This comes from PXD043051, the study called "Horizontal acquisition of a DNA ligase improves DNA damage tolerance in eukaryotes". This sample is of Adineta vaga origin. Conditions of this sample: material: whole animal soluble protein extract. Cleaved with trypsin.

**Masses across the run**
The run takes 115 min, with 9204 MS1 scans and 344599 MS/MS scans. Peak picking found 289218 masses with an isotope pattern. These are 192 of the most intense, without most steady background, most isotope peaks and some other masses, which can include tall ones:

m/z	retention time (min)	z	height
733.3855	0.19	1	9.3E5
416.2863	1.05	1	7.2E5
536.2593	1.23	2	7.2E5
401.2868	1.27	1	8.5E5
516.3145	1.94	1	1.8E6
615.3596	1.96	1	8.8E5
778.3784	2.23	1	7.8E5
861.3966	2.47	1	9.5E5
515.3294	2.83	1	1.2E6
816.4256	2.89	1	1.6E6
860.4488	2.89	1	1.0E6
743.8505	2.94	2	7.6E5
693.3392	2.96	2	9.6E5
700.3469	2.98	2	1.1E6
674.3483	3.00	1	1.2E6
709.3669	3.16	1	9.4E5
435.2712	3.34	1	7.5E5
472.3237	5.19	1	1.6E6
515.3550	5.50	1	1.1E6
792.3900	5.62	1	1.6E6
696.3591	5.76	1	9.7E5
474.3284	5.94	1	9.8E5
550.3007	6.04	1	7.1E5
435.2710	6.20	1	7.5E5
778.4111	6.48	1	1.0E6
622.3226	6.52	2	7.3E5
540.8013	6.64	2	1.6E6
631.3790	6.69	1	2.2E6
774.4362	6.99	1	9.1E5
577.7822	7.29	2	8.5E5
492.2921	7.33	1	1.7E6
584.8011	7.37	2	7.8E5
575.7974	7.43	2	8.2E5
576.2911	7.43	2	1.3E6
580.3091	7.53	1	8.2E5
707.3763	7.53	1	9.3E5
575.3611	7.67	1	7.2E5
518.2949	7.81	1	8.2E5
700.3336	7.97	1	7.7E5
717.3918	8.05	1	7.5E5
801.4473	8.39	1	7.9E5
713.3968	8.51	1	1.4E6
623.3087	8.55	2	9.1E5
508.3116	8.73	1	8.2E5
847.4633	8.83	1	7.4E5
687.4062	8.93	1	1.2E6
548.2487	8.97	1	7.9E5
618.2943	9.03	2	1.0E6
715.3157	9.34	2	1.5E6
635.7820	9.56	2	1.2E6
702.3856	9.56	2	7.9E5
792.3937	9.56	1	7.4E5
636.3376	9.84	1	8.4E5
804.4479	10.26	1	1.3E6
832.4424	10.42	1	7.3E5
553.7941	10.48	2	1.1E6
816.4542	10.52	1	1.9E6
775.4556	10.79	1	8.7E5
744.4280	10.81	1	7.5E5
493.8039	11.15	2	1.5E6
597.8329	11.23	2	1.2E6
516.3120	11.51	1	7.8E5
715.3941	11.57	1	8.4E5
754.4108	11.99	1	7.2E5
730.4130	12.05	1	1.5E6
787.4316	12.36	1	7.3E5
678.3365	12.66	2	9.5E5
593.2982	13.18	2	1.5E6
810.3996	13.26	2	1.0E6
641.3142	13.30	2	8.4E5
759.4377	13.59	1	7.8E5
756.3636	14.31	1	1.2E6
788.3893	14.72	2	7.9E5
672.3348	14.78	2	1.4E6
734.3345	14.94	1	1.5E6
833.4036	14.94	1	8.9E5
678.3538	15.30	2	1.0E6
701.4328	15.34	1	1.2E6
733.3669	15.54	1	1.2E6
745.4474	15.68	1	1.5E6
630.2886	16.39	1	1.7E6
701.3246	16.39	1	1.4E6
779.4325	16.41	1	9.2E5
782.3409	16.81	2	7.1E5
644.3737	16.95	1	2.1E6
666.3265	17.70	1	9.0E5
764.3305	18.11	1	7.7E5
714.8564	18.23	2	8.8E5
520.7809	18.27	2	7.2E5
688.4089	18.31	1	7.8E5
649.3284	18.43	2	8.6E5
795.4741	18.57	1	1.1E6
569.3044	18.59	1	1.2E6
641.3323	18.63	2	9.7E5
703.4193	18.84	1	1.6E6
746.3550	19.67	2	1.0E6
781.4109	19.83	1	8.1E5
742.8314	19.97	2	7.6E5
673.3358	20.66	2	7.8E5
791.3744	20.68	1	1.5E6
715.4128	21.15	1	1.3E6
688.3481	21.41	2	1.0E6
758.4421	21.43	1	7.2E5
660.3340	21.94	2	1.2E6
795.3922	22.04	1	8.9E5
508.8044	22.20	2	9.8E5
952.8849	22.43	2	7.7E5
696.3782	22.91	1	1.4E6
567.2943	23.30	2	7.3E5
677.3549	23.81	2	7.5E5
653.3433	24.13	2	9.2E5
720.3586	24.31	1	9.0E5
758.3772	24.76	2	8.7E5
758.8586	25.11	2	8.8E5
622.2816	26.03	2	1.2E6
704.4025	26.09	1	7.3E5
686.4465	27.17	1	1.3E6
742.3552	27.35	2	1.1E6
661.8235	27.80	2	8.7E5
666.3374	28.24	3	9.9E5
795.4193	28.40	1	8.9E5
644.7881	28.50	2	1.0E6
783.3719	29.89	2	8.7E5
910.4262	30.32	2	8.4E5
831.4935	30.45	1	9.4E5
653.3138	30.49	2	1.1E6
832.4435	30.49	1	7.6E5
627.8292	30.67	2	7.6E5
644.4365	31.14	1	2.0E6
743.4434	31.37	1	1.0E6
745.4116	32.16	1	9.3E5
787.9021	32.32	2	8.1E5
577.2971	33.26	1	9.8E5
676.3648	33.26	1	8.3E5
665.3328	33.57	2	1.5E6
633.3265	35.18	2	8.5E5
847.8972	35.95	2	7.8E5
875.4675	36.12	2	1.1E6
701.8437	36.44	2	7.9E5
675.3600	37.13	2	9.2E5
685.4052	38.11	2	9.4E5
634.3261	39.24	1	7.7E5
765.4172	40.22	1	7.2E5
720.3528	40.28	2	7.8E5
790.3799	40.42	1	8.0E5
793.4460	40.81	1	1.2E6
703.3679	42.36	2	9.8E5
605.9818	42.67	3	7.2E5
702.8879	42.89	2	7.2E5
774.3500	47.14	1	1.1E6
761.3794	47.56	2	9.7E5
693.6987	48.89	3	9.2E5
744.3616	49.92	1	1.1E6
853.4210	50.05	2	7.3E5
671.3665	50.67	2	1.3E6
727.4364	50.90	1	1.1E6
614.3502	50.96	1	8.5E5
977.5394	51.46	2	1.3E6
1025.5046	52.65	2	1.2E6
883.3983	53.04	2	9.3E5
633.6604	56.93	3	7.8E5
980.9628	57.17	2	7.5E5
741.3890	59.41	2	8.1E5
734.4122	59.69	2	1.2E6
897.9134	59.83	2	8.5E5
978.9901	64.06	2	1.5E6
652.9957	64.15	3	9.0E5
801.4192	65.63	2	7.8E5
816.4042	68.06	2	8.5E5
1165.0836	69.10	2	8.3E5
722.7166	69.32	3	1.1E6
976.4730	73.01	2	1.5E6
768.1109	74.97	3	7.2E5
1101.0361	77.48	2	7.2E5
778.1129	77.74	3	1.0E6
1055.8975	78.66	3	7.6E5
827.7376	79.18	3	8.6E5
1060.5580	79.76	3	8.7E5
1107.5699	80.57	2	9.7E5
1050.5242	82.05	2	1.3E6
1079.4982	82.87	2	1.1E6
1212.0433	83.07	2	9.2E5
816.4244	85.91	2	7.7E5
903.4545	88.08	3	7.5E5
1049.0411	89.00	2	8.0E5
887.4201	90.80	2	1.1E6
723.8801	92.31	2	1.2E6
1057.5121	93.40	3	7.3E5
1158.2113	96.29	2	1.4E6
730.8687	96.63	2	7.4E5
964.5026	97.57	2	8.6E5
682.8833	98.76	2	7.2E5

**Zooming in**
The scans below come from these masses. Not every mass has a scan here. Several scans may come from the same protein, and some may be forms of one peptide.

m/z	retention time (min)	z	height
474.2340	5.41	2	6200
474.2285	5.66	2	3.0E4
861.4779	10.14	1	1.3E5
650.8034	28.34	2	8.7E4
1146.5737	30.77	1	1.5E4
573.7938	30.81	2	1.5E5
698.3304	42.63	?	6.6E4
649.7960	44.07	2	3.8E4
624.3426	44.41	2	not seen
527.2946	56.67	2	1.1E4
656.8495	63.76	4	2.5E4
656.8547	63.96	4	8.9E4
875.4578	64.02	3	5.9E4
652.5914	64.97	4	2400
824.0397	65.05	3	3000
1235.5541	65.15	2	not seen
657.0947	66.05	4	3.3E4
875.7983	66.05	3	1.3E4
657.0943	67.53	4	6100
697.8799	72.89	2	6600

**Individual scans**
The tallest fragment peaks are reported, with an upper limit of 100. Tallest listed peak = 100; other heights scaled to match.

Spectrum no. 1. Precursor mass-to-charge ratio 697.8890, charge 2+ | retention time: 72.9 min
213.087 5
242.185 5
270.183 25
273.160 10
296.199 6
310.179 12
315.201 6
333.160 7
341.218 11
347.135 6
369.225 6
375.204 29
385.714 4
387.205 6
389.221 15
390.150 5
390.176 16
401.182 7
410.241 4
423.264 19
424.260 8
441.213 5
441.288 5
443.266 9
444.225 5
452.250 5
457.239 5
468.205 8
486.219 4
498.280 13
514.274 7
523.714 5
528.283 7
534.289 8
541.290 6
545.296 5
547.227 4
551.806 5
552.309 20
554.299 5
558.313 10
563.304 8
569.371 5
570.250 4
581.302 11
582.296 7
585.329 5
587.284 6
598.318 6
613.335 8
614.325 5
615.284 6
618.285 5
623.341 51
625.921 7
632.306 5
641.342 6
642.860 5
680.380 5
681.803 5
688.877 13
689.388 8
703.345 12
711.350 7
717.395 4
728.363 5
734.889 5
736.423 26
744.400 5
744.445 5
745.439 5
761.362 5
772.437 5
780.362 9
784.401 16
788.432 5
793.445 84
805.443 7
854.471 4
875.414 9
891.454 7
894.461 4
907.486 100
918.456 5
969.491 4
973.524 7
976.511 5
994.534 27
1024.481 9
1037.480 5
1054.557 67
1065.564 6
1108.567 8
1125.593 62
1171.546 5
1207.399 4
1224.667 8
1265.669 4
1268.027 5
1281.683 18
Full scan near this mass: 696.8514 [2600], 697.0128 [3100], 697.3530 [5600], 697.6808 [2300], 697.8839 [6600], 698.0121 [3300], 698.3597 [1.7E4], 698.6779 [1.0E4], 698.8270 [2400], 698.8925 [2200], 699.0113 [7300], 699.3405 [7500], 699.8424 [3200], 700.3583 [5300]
Likeliest peptide: IGVAFNGIGE[+14.0157]LYK
Certainty: 80%
Labelled peaks: 310.179 y2 +YK, 423.264 y3 +L, 623.341 y5 +GE[+14.0157], 736.423 y6 +I, 793.445 y7 +G, 907.486 y8 +N, 1054.557 y9 +F, 1125.593 y10 +A, 563.304 y10++, 1224.667 y11 +V, 1281.683 y12 +G, 641.342 y12++, 270.183 b3 +IGV, 341.218 b4 +A, 772.437 b8, 1108.567 y10-NH3, 554.299 y10-H2O++, 242.185 a3, 744.445 a8, 688.877 precursor-H2O++, 375.204 int GVAF, 390.176 int AFNG

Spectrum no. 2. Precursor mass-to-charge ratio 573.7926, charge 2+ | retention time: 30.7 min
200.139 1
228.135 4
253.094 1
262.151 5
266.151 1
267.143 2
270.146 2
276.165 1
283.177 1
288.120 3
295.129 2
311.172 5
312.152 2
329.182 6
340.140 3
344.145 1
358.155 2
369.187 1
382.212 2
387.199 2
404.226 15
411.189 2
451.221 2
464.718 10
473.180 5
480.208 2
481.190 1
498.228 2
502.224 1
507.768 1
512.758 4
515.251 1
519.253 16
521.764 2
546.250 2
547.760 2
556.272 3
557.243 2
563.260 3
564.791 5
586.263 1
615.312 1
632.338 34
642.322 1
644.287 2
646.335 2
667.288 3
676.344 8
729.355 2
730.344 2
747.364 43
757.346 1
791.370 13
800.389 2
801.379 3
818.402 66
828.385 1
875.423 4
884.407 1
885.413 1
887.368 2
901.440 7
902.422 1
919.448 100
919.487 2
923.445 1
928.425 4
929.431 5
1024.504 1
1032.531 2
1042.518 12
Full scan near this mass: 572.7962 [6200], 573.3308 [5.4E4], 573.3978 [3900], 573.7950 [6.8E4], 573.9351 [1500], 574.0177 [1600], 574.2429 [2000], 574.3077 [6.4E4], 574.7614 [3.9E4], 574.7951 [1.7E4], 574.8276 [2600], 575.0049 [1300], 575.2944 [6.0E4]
Likeliest peptide: NLTADLDQTR
Certainty: 99%
Labelled peaks: 276.165 y2 +TR, 404.226 y3 +Q, 519.253 y4 +D, 632.338 y5 +L, 747.364 y6 +D, 818.402 y7 +A, 919.448 y8 +T, 1032.531 y9 +L, 228.135 b2 +NL, 329.182 b3 +T, 515.251 b5 +AD, 387.199 y3-NH3, 502.224 y4-NH3, 615.312 y5-NH3, 729.355 y6-H2O, 730.344 y6-NH3, 800.389 y7-H2O, 801.379 y7-NH3, 901.440 y8-H2O, 902.422 y8-NH3, 451.221 y8-H2O++, 507.768 y9-H2O++, 311.172 b3-H2O, 382.212 b4-H2O, 200.139 a2, 564.791 precursor-H2O++, 288.120 int TAD, 344.145 int DLD
Likely interfering peptide: GYHDLWDSR, 2+, precursor 574.76. Ions: 262.151 y2, 473.180 b4, 563.260 y4, 586.263 b5, 676.344 y5, 791.370 y6, 887.368 b7, 928.425 y7

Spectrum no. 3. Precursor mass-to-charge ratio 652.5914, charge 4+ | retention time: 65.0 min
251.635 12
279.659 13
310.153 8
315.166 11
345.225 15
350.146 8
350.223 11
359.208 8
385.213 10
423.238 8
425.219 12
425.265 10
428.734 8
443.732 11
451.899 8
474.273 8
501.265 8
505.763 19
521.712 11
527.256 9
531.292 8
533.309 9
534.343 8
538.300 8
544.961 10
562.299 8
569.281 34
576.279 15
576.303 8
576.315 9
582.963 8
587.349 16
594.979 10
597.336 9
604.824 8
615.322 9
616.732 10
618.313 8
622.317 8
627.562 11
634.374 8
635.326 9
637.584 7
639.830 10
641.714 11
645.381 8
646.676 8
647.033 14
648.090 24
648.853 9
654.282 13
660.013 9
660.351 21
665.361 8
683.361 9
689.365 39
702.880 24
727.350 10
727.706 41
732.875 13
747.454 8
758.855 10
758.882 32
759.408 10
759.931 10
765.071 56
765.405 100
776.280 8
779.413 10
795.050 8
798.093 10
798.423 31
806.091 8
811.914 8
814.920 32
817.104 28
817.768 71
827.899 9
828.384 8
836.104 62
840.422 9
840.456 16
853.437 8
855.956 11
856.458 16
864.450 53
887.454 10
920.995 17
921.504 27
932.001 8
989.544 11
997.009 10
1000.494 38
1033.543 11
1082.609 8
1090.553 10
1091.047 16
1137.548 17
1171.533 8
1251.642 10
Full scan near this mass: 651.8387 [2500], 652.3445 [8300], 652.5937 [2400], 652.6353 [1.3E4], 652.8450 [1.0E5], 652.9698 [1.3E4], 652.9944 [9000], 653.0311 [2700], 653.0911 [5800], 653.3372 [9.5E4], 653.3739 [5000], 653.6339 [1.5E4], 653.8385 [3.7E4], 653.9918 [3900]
Likeliest peptide: TGGVLDSHLVLHQLHC[+57.0215]N[-17.0265]GVLEGIR
Certainty: 70%
Labelled peaks: 345.225 y3 +GIR, 474.273 y4 +E, 587.349 y5 +L, 840.456 y8 +N[-17.0265]GV, 1000.494 y9 +C[+57.0215], 1137.548 y10 +H, 569.281 y10++, 814.920 y14++, 864.450 y15++ +V, 920.995 y16++ +L, 989.544 y17++ +H, 660.013 y17+++, 1090.553 y19++ +DS, 765.071 y20+++ +L, 798.093 y21+++ +V, 817.104 y22+++ +G, 836.104 y23+++ +G, 315.166 b4, 622.317 b17+++, 855.956 y15-NH3++, 648.090 precursor-H2O++++, 660.351 y17+++ iso1, 765.405 y20+++ iso1, 856.458 y15-NH3++ iso1, 921.504 y16++ iso1, 1091.047 y19++ iso1

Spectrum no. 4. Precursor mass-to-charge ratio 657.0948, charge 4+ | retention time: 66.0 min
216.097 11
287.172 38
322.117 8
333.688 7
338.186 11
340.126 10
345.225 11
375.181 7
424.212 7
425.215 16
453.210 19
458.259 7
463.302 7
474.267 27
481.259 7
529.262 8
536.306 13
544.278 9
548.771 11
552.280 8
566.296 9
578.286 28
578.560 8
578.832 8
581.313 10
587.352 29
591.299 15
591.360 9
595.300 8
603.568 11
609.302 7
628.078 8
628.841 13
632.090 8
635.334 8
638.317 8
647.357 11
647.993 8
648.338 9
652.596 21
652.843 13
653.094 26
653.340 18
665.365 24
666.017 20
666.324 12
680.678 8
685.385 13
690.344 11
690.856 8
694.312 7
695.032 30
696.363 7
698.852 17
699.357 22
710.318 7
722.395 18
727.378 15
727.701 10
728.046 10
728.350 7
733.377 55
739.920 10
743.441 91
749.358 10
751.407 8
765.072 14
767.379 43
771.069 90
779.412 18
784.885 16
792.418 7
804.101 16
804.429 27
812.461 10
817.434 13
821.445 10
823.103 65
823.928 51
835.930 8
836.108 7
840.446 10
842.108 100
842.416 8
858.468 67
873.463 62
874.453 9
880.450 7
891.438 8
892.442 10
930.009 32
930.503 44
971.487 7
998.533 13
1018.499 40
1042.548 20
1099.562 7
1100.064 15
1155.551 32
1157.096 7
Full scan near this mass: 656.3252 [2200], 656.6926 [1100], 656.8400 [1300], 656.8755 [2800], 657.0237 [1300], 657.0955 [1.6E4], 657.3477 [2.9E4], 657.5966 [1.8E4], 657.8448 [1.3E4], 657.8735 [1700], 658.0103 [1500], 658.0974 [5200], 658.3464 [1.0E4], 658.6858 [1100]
Likeliest peptide: TGGVLDSHLVLHQLHC[+57.0215]N[+0.9840]GVLEGIR
Certainty: 99%
Labelled peaks: 345.225 y3 +GIR, 474.267 y4 +E, 587.352 y5 +L, 743.441 y7 +GV, 858.468 y8 +N[+0.9840], 1018.499 y9 +C[+57.0215], 1155.551 y10 +H, 578.286 y10++, 698.852 y12++ +QL, 823.928 y14++ +LH, 873.463 y15++ +V, 930.009 y16++ +L, 998.533 y17++ +H, 666.017 y17+++, 695.032 y18+++ +S, 1099.562 y19++ +D, 733.377 y19+++, 771.069 y20+++ +L, 804.101 y21+++ +V, 823.103 y22+++ +G, 842.108 y23+++ +G, 216.097 b3 +TGG, 767.379 b8, 880.450 b9 +L, 804.429 b15++, 840.446 y8-H2O, 690.344 y12-NH3++, 749.358 b8-H2O, 375.181 b8-H2O++, 481.259 b10-H2O++, 652.596 precursor-H2O++++, 652.843 precursor-NH3++++, 322.117 int DSH-H2O, 340.126 int DSH, 453.210 int LDSH, 463.302 int HLVL, 653.094 precursor-NH3++++ iso1, 653.340 precursor-NH3++++ iso2, 699.357 y12++ iso1, 930.503 y16++ iso1, 1100.064 y19++ iso1

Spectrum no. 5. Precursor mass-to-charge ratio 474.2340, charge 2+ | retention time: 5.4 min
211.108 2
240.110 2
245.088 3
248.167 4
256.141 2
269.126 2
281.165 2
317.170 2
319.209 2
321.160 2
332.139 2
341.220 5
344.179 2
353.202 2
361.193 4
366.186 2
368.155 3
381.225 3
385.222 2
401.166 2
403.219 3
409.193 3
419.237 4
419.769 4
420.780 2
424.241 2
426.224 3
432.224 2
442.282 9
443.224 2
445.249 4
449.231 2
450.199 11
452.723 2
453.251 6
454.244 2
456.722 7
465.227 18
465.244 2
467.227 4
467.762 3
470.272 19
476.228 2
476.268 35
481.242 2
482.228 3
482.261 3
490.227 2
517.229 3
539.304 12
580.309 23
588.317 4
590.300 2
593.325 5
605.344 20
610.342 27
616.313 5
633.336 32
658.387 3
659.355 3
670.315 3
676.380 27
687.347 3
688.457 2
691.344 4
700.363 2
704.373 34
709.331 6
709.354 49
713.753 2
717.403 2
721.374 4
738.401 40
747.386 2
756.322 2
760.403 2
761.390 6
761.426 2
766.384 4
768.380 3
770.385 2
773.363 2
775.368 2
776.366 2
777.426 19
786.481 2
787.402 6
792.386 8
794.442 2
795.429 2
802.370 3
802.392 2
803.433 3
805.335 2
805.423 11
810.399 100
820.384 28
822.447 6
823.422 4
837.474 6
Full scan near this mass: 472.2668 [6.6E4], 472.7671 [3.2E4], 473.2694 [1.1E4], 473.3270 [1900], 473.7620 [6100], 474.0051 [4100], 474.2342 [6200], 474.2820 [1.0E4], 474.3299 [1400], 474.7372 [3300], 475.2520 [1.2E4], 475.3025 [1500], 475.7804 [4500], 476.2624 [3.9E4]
Likeliest peptide: HTEIYER
Certainty: 85%
Labelled peaks: 467.227 y3 +YER, 580.309 y4 +I, 709.354 y5 +E, 810.399 y6 +T, 368.155 b3 +HTE, 481.242 b4 +I, 450.199 y3-NH3, 691.344 y5-H2O, 792.386 y6-H2O, 465.227 precursor-H2O++

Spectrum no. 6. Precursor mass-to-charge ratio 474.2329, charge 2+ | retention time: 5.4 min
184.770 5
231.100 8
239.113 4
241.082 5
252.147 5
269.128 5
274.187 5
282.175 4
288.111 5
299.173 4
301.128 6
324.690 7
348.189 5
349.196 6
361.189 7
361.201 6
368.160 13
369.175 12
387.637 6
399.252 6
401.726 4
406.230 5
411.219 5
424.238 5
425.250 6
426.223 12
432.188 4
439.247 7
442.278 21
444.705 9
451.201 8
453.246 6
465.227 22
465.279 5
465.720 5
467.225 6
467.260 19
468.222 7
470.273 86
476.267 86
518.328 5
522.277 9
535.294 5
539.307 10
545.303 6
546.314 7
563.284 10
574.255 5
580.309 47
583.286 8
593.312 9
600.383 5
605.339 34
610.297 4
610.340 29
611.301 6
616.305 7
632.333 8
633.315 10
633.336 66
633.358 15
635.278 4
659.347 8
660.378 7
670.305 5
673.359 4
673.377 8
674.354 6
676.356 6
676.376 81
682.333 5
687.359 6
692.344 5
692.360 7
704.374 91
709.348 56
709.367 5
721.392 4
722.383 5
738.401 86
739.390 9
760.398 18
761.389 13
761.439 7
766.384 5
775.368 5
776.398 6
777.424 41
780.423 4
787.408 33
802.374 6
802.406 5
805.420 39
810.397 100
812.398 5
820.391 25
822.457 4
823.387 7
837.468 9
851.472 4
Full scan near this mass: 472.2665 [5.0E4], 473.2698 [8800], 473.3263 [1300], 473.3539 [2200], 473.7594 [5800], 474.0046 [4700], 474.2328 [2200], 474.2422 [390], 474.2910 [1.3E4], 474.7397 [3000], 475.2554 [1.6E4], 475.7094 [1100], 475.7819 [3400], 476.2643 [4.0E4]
Same precursor as scan 5 and at about the same time. The peaks in common include that scan's b3, y3, y4, y5 and y6.
Likeliest peptide: HTEIYER
Certainty: 80%
Labelled peaks: 467.225 y3 +YER, 580.309 y4 +I, 709.348 y5 +E, 810.397 y6 +T, 239.113 b2 +HT, 368.160 b3 +E, 563.284 y4-NH3, 465.227 precursor-H2O++, 465.720 precursor-NH3++

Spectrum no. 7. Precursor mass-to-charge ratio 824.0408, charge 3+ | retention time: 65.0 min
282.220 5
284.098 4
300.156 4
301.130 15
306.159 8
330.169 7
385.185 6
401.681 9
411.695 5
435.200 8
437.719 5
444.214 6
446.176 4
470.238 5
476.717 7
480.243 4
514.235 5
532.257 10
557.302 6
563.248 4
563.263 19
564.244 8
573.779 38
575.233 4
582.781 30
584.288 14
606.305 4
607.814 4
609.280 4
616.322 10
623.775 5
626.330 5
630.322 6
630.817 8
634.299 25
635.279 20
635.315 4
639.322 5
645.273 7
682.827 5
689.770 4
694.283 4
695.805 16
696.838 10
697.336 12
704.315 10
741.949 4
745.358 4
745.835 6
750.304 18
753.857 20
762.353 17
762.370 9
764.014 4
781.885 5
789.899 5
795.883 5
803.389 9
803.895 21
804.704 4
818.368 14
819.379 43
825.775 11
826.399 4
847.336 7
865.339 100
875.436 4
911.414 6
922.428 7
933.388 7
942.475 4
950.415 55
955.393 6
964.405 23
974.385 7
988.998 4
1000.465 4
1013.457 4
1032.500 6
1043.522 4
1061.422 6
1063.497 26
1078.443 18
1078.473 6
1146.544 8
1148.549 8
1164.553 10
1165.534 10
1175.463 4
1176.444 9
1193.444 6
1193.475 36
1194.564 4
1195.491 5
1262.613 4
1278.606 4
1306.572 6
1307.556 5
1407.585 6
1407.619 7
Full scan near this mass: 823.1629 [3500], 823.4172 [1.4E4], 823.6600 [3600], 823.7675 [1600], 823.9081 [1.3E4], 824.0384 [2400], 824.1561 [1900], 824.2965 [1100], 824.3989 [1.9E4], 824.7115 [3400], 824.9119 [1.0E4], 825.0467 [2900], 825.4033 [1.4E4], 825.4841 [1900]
Likeliest peptide: YHYVAQGMLTIDNVDDAEEMR
Certainty: 99%
Labelled peaks: 306.159 y2 +MR, 435.200 y3 +E, 564.244 y4 +E, 635.279 y5 +A, 750.304 y6 +D, 865.339 y7 +D, 964.405 y8 +V, 1078.443 y9 +N, 1193.475 y10 +D, 1306.572 y11 +I, 1407.619 y12 +T, 704.315 y12++, 301.130 b2 +YH, 563.263 b4 +YV, 634.299 b5 +A, 762.353 b6 +Q, 819.379 b7 +G, 950.415 b8 +M, 1063.497 b9 +L, 532.257 b9++, 1164.553 b10 +T, 582.781 b10++, 639.322 b11++ +I, 696.838 b12++ +D, 753.857 b13++ +N, 803.389 b14++ +V, 847.336 y7-H2O, 1061.422 y9-NH3, 1175.463 y10-H2O, 1176.444 y10-NH3, 645.273 y11-NH3++, 695.805 y12-NH3++, 446.176 b3-H2O, 401.681 b7-NH3++, 933.388 b8-NH3, 1146.544 b10-H2O, 573.779 b10-H2O++, 630.322 b11-H2O++, 630.817 b11-NH3++, 606.305 a5, 922.428 a8, 818.368 precursor-NH3+++, 697.336 b12++ iso1

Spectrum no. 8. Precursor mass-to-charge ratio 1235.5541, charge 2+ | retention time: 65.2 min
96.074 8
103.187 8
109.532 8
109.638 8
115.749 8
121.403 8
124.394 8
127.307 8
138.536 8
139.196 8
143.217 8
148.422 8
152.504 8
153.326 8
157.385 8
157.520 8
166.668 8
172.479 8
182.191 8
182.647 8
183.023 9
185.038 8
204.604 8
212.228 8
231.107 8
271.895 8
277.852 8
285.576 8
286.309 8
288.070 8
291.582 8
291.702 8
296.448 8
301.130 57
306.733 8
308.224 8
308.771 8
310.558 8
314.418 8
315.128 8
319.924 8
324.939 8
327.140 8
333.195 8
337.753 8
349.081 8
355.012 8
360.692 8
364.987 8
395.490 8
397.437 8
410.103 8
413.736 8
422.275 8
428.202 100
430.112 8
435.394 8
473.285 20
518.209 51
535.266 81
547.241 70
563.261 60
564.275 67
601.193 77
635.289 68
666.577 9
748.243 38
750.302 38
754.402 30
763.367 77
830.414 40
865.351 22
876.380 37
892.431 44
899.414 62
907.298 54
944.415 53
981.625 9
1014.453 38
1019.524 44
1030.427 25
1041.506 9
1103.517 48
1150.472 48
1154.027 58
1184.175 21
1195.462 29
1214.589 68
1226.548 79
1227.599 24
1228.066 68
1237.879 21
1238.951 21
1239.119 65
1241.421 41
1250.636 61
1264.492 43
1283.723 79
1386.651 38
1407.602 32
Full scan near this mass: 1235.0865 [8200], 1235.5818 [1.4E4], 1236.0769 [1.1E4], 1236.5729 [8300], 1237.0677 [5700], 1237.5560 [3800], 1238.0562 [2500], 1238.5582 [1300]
Same neutral mass as scan 7, at another charge and at about the same time. Shared peaks include that scan's b2, b4, y5, y6, y7 and y12.
Likeliest peptide: YHYVAQGMLTIDNVDDAEEMR
Certainty: 90%
Labelled peaks: 635.289 y5, 750.302 y6 +D, 865.351 y7 +D, 1407.602 y12, 1154.027 y20++, 301.130 b2 +YH, 563.261 b4 +YV, 535.266 a4, 1226.548 precursor-H2O++

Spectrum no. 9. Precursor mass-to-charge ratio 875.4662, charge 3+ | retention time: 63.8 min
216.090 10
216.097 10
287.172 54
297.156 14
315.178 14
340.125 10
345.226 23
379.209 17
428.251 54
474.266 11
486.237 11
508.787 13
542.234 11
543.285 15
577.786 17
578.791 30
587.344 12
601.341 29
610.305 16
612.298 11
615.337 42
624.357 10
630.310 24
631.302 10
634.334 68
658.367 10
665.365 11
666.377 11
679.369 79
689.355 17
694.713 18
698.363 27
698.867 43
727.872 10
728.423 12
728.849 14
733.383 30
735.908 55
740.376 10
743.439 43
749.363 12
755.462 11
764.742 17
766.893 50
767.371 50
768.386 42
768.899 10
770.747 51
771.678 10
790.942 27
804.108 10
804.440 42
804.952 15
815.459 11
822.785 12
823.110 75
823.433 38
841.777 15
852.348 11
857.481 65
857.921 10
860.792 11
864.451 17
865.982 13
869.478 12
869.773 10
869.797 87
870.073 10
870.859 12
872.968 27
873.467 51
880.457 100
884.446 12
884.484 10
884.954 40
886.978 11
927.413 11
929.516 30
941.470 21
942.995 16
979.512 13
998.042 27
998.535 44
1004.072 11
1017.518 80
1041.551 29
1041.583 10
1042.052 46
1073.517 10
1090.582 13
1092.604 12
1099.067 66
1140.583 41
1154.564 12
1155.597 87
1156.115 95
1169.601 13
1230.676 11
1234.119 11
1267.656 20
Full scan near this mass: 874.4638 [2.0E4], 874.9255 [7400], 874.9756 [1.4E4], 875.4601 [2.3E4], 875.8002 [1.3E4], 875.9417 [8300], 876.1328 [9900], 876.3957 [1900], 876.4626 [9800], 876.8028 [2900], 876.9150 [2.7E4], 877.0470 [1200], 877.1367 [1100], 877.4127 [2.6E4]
Against scan 4, this peptide measures about 0.97 Da lighter. The peaks in common include that scan's b3, b8, b9, b15++, y3, y4, y5 and y7. Moved by the same mass, divided by the ion's charge: that scan's y8 to 857.481, y9 to 1017.518, y10 to 1154.564, y10++ to 577.786, y12++ to 698.363.
Likeliest peptide: TGGVLDSHLVLHQLHC[+57.0215]NGVLEGIR
Certainty: 99%
Labelled peaks: 345.226 y3 +GIR, 474.266 y4 +E, 587.344 y5 +L, 743.439 y7 +GV, 857.481 y8 +N, 1017.518 y9 +C[+57.0215], 1154.564 y10 +H, 577.786 y10++, 1267.656 y11 +L, 634.334 y11++, 698.363 y12++ +Q, 766.893 y13++ +H, 823.433 y14++ +L, 872.968 y15++ +V, 929.516 y16++ +L, 998.042 y17++ +H, 1041.551 y18++ +S, 1099.067 y19++ +D, 1155.597 y20++ +L, 841.777 y23+++ +GGV, 216.097 b3 +TGG, 428.251 b5 +VL, 543.285 b6 +D, 630.310 b7 +S, 767.371 b8 +H, 880.457 b9 +L, 979.512 b10 +V, 1092.604 b11 +L, 615.337 b12++ +H, 679.369 b13++ +Q, 735.908 b14++ +L, 804.440 b15++ +H, 884.446 b16++ +C[+57.0215], 941.470 b17++ +N, 1140.583 b21++, 689.355 y12-H2O++, 864.451 y15-NH3++, 297.156 b4-H2O, 612.298 b7-H2O, 749.363 b8-H2O, 869.797 precursor-NH3+++, 340.125 int DSH, 379.209 int LHQ, 698.867 y12++ iso1, 873.467 y15++ iso1, 998.535 y17++ iso1, 1042.052 y18++ iso1

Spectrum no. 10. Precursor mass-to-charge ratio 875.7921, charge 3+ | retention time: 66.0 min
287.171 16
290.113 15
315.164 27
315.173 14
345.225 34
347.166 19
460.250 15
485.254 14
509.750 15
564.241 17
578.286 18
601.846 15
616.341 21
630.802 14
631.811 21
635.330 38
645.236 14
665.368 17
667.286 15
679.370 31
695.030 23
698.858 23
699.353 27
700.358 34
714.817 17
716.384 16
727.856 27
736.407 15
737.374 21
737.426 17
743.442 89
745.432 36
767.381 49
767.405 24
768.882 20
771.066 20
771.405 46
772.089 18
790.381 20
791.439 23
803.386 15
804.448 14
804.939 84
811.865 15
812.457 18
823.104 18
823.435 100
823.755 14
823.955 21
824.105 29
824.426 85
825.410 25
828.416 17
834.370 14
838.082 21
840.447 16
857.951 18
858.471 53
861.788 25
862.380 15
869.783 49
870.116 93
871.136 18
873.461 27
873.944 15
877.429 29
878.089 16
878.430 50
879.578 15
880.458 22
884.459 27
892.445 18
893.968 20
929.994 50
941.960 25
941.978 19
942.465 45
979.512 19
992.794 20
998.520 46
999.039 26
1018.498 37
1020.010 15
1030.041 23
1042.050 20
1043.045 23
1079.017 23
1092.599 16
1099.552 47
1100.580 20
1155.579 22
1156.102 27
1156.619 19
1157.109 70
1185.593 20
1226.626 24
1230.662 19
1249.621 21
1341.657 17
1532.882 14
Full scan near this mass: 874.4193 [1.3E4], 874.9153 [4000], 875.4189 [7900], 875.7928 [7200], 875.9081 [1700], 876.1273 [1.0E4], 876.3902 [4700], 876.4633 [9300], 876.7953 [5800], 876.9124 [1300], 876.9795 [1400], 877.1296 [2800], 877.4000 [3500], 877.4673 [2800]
The same neutral mass as scan 4, in a different charge state and at about the same time. Recurring here: scan 4's y9, y10++, y12++, y15++, y16++, y17++, y19++ and y22+++.
Likeliest peptide: TGGVLDSHLVLHQLHC[+57.0215]N[+0.9840]GVLEGIR
Certainty: 99%
Labelled peaks: 345.225 y3 +GIR, 743.442 y7, 858.471 y8 +N[+0.9840], 1018.498 y9 +C[+57.0215], 509.750 y9++, 1155.579 y10 +H, 578.286 y10++, 698.858 y12++ +QL, 873.461 y15++ +VLH, 929.994 y16++ +L, 998.520 y17++ +H, 1042.050 y18++ +S, 1099.552 y19++ +D, 1156.102 y20++ +L, 823.104 y22+++ +GV, 315.164 b4, 767.381 b8, 880.458 b9 +L, 979.512 b10 +V, 1092.599 b11 +L, 679.370 b13++ +HQ, 804.448 b15++ +LH, 884.459 b16++ +C[+57.0215], 941.960 b17++ +N[+0.9840], 1020.010 b19++ +GV, 840.447 y8-H2O, 287.171 a4, 869.783 precursor-H2O+++, 870.116 precursor-NH3+++, 942.465 b17++ iso1

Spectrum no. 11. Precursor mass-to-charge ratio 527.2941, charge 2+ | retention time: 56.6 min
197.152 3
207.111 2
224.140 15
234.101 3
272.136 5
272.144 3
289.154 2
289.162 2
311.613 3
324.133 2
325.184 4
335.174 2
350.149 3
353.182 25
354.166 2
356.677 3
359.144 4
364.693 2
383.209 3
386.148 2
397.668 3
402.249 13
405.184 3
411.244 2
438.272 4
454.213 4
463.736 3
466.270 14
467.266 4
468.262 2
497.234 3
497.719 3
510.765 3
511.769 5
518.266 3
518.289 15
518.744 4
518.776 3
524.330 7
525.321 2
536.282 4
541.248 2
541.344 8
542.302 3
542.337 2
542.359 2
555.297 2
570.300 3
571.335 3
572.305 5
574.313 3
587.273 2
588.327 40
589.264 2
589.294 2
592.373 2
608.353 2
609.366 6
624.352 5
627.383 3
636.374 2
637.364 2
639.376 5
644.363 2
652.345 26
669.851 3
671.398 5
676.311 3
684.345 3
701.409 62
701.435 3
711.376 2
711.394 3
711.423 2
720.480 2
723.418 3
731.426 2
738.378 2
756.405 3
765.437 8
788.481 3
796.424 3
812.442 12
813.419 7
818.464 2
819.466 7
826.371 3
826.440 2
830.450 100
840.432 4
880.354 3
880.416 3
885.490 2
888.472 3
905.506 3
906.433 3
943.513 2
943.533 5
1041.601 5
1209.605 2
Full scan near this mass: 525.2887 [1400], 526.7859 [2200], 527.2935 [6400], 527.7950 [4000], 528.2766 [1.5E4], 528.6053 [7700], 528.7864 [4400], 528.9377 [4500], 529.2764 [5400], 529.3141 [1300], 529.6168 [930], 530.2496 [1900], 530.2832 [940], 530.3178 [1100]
Likeliest peptide: unassigned

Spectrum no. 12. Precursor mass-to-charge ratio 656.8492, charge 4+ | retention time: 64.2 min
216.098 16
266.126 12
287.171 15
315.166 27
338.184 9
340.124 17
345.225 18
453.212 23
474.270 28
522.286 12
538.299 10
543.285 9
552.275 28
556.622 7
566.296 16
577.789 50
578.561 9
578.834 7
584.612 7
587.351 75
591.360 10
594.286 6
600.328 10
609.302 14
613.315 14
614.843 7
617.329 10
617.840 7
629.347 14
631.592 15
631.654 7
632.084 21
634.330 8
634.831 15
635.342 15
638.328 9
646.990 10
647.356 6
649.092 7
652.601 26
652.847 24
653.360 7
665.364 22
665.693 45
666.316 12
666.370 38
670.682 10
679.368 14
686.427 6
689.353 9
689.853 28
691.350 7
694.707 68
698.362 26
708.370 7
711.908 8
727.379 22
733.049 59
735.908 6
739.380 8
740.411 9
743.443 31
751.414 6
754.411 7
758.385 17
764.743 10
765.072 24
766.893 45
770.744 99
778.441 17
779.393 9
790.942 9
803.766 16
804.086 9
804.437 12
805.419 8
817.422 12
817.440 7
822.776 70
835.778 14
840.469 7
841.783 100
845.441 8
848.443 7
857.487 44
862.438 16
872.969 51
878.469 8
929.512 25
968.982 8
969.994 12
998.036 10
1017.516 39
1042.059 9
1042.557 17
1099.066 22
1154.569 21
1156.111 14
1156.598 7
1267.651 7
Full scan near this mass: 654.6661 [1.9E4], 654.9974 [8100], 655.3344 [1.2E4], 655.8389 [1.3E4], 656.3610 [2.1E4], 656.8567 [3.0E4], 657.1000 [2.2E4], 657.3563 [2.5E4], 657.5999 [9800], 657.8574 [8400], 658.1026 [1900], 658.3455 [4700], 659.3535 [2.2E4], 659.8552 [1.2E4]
The same neutral mass as scan 9, in a different charge state and at about the same time. Recurring here: scan 9's y11++, y12++, y13++, y15++, y16++, y17++, y19++ and y23+++.
Likeliest peptide: TGGVLDSHLVLHQLHC[+57.0215]NGVLEGIR
Certainty: 99%
Labelled peaks: 345.225 y3 +GIR, 474.270 y4 +E, 587.351 y5 +L, 686.427 y6 +V, 743.443 y7 +G, 857.487 y8 +N, 1017.516 y9 +C[+57.0215], 1154.569 y10 +H, 577.789 y10++, 1267.651 y11 +L, 634.330 y11++, 698.362 y12++ +Q, 766.893 y13++ +H, 872.969 y15++ +VL, 929.512 y16++ +L, 998.036 y17++ +H, 665.693 y17+++, 694.707 y18+++ +S, 1099.066 y19++ +D, 733.049 y19+++, 770.744 y20+++ +L, 803.766 y21+++ +V, 822.776 y22+++ +G, 617.329 y22++++, 841.783 y23+++ +G, 631.592 y23++++, 216.098 b3 +TGG, 315.166 b4 +V, 543.285 b6 +LD, 679.368 b13++, 735.908 b14++ +L, 804.437 b15++ +H, 969.994 b18++ +C[+57.0215]NG, 646.990 b18+++, 817.422 b23+++, 840.469 y8-NH3, 689.353 y12-H2O++, 689.853 y12-NH3++, 758.385 y13-NH3++, 862.438 b9-H2O, 287.171 a4, 652.601 precursor-NH3++++, 266.126 int HQ, 338.184 int SHL, 340.124 int DSH, 453.212 int LDSH, 652.847 precursor-NH3++++ iso1

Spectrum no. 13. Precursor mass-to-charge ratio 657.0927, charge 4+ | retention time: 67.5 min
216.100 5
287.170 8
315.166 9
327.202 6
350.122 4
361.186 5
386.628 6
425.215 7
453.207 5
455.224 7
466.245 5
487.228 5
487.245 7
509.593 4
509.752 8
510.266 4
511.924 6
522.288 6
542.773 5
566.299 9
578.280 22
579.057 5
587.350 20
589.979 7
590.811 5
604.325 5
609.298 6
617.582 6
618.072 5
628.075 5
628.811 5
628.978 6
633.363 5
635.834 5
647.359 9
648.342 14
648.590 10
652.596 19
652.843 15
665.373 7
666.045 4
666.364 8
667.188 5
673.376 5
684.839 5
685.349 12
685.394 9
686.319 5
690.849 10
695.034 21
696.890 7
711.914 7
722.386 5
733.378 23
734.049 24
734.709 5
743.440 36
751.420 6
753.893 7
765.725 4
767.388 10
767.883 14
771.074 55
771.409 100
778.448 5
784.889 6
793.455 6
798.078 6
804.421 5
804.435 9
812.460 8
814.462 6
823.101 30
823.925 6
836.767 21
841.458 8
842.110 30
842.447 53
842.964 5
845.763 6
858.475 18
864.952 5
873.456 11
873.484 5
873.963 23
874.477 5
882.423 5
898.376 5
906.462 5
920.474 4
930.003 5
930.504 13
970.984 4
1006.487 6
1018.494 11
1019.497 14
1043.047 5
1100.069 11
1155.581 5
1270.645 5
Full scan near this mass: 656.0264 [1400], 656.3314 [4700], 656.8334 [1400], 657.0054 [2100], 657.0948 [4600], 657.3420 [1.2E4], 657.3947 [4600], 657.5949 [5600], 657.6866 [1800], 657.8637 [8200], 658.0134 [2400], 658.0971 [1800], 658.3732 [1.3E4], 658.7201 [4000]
Same precursor as scan 4, but 2 min later. Recurring here: scan 4's y14++, y15++, y16++, y18+++, y19+++, y20+++, y22+++ and y23+++.
Likeliest peptide: TGGVLDSHLVLHQLHC[+57.0215]N[+0.9840]GVLEGIR
Certainty: 99%
Labelled peaks: 587.350 y5, 743.440 y7 +GV, 858.475 y8 +N[+0.9840], 1018.494 y9 +C[+57.0215], 509.752 y9++, 578.280 y10++ +H, 466.245 y12+++ +QL, 767.388 y13++ +H, 511.924 y13+++, 823.925 y14++ +L, 873.456 y15++ +V, 930.003 y16++ +L, 695.034 y18+++ +SH, 733.378 y19+++ +D, 771.074 y20+++ +L, 823.101 y22+++ +GV, 842.110 y23+++ +G, 216.100 b3 +TGG, 315.166 b4 +V, 804.435 b15++, 589.979 b16+++ +C[+57.0215], 864.952 y15-NH3++, 287.170 a4, 652.596 precursor-H2O++++, 652.843 precursor-NH3++++, 327.202 int GGVL, 453.207 int LDSH, 767.883 y13++ iso1, 771.409 y20+++ iso1, 842.447 y23+++ iso1, 873.963 y15++ iso1, 1019.497 y9 iso1

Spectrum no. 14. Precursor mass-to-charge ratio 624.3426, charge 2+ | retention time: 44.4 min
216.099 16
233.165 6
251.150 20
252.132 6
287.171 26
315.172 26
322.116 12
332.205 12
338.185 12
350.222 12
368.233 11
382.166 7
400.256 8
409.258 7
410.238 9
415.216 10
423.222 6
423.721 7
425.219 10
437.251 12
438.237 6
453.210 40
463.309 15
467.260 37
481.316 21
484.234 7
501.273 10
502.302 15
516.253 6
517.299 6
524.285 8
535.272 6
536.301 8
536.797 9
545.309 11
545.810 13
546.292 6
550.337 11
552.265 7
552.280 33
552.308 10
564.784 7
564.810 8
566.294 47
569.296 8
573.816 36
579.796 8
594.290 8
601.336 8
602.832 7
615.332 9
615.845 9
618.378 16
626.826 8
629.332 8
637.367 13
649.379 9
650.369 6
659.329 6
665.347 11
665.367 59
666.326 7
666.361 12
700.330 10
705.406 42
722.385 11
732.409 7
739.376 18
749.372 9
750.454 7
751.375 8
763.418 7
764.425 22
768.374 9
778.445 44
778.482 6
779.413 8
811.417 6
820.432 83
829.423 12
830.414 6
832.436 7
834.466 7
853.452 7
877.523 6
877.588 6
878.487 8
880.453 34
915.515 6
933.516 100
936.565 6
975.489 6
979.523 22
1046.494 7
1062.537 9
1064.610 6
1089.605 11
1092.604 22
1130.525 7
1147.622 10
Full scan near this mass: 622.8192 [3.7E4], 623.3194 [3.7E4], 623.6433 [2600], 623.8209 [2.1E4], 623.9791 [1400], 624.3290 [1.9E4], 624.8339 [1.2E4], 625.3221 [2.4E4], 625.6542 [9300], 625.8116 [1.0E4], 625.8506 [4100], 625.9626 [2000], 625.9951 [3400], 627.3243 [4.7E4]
Compared with scan 9, the neutral mass is about 1376.71 Da lighter. The peaks in common include scan 9's b3, b9, b10 and b11.
Likeliest peptide: TGGVLDSHLVLH
Certainty: 99%
Labelled peaks: 368.233 y3 +VLH, 481.316 y4 +L, 618.378 y5 +H, 705.406 y6 +S, 820.432 y7 +D, 933.516 y8 +L, 467.260 y8++, 1089.605 y10 +GV, 545.309 y10++, 573.816 y11++ +G, 216.099 b3 +TGG, 315.172 b4 +V, 880.453 b9, 979.523 b10 +V, 1092.604 b11 +L, 251.150 y2-H2O, 350.222 y3-H2O, 915.515 y8-H2O, 536.301 y10-H2O++, 564.810 y11-H2O++, 410.238 b5-H2O, 749.372 b8-H2O, 287.171 a4, 1064.610 a11, 615.332 precursor-H2O++, 338.185 int SHL, 437.251 int SHLV, 453.210 int LDSH, 545.810 y10++ iso1

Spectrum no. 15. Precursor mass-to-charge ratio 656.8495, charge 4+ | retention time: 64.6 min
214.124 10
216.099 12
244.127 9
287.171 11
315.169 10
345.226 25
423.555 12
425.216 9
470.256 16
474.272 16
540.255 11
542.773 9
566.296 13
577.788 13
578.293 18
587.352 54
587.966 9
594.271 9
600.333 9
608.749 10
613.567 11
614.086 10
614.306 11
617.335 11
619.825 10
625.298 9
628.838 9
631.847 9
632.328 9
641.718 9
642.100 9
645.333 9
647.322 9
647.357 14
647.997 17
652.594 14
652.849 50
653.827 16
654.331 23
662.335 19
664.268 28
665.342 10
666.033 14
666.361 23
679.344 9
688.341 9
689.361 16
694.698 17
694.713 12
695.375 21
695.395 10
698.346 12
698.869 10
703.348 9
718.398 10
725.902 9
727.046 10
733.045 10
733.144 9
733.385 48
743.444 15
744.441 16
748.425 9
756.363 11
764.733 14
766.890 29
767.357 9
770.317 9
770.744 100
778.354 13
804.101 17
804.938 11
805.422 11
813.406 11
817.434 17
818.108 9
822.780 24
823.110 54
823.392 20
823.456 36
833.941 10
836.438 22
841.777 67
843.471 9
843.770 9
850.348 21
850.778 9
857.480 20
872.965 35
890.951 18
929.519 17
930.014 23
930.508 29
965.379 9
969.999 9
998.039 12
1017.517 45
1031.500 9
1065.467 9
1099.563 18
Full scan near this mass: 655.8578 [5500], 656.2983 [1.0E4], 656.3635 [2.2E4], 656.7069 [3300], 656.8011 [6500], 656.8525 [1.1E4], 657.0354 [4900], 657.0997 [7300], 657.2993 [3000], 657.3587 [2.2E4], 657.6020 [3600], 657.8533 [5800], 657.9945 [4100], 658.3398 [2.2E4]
Same precursor as scan 12 and at about the same time. Recurring here: that scan's y16++, y17++, y18+++, y19+++, y20+++, y22+++, y22++++ and y23+++.
Likeliest peptide: TGGVLDSHLVLHQLHC[+57.0215]NGVLEGIR
Certainty: 99%
Labelled peaks: 345.226 y3 +GIR, 474.272 y4 +E, 587.352 y5 +L, 743.444 y7 +GV, 857.480 y8 +N, 1017.517 y9 +C[+57.0215], 577.788 y10++ +H, 766.890 y13++ +HQL, 872.965 y15++ +VL, 929.519 y16++ +L, 998.039 y17++ +H, 694.698 y18+++ +S, 733.045 y19+++ +D, 770.744 y20+++ +L, 822.780 y22+++ +GV, 617.335 y22++++, 841.777 y23+++ +G, 216.099 b3 +TGG, 315.169 b4 +V, 767.357 b8, 969.999 b18++, 817.434 b23+++, 689.361 y12-H2O++, 287.171 a4, 652.594 precursor-NH3++++, 578.293 y10++ iso1, 823.110 y22+++ iso1, 930.014 y16++ iso1, 930.508 y16++ iso2

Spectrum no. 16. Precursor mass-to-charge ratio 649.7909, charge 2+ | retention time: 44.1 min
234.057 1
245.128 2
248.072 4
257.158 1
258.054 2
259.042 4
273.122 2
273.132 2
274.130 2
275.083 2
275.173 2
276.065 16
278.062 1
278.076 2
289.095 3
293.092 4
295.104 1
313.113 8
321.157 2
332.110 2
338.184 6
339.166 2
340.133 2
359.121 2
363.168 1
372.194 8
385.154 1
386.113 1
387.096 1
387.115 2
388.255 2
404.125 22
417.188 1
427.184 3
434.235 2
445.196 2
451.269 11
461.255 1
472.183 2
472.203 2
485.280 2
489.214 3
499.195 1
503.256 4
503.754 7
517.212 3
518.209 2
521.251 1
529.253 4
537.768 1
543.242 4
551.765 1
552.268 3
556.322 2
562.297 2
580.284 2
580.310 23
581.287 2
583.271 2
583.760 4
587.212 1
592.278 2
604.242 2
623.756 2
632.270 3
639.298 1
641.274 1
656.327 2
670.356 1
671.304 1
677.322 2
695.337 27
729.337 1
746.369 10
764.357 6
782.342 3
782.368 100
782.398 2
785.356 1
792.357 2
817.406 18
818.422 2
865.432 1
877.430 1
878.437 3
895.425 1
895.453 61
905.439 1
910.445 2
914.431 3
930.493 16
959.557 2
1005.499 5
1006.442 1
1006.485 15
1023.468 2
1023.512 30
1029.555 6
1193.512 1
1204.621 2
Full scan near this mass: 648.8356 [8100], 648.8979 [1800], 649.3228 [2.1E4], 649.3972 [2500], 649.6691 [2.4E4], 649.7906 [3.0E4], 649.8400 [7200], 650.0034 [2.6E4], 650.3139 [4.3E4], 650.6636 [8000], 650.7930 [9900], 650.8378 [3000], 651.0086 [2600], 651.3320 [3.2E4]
Likeliest peptide: DC[+57.0215]QLSDELYR
Certainty: 99%
Labelled peaks: 338.184 y2 +YR, 451.269 y3 +L, 580.310 y4 +E, 695.337 y5 +D, 782.368 y6 +S, 895.453 y7 +L, 1023.512 y8 +Q, 592.278 y9++ +C[+57.0215], 276.065 b2 +DC[+57.0215], 404.125 b3 +Q, 517.212 b4 +L, 604.242 b5 +S, 321.157 y2-NH3, 434.235 y3-NH3, 562.297 y4-H2O, 677.322 y5-H2O, 339.166 y5-H2O++, 764.357 y6-H2O, 878.437 y7-NH3, 1005.499 y8-H2O, 1006.485 y8-NH3, 503.256 y8-H2O++, 583.271 y9-H2O++, 583.760 y9-NH3++, 258.054 b2-H2O, 386.113 b3-H2O, 387.096 b3-NH3, 499.195 b4-H2O, 587.212 b5-NH3, 248.072 a2, 489.214 a4, 641.274 precursor-NH3++, 289.095 int C[+57.0215]Q, 332.110 int SDE, 445.196 int LSDE

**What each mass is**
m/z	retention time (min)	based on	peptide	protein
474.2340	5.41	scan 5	HTEIYER	Sorting nexin (A0A814WD99)
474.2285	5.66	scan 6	HTEIYER (uncertain)	Sorting nexin (A0A814WD99), if the peptide is right
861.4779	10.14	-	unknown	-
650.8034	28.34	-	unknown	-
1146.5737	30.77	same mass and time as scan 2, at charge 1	NLTADLDQTR	Myosin heavy chain (A0A818LT92)
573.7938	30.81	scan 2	NLTADLDQTR	Myosin heavy chain (A0A818LT92)
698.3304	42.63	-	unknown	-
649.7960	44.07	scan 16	DC[+57.0215]QLSDELYR	Myosin heavy chain (A0A818LT92)
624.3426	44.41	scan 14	TGGVLDSHLVLH	Myosin heavy chain (A0A818LT92)
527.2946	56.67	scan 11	unknown	-
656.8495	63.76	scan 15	TGGVLDSHLVLHQLHC[+57.0215]NGVLEGIR	Myosin heavy chain (A0A818LT92)
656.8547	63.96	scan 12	TGGVLDSHLVLHQLHC[+57.0215]NGVLEGIR	Myosin heavy chain (A0A818LT92)
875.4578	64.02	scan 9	TGGVLDSHLVLHQLHC[+57.0215]NGVLEGIR	Myosin heavy chain (A0A818LT92)
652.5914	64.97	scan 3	TGGVLDSHLVLHQLHC[+57.0215]N[-17.0265]GVLEGIR (uncertain)	Myosin heavy chain (A0A818LT92), if the peptide is right
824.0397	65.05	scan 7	YHYVAQGMLTIDNVDDAEEMR	Myosin heavy chain (A0A818LT92)
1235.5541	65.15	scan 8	YHYVAQGMLTIDNVDDAEEMR	Myosin heavy chain (A0A818LT92)
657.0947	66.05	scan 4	TGGVLDSHLVLHQLHC[+57.0215]N[+0.9840]GVLEGIR	Myosin heavy chain (A0A818LT92)
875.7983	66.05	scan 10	TGGVLDSHLVLHQLHC[+57.0215]N[+0.9840]GVLEGIR	Myosin heavy chain (A0A818LT92)
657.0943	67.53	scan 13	TGGVLDSHLVLHQLHC[+57.0215]N[+0.9840]GVLEGIR	Myosin heavy chain (A0A818LT92)
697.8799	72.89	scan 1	IGVAFNGIGE[+14.0157]LYK (uncertain)	Sorting nexin (A0A814WD99), if the peptide is right

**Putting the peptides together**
- Scans 2, 4, 7, 8, 9, 10, 12, 13, 14, 15 and 16: 5 peptides of Myosin heavy chain (OKA104_LOCUS5417, A0A818LT92, Adineta steineri). These scans cover residues 347-367, 714-737, 781-790 and 1368-1377 of its 1992 residues. Scan 3 may belong here too.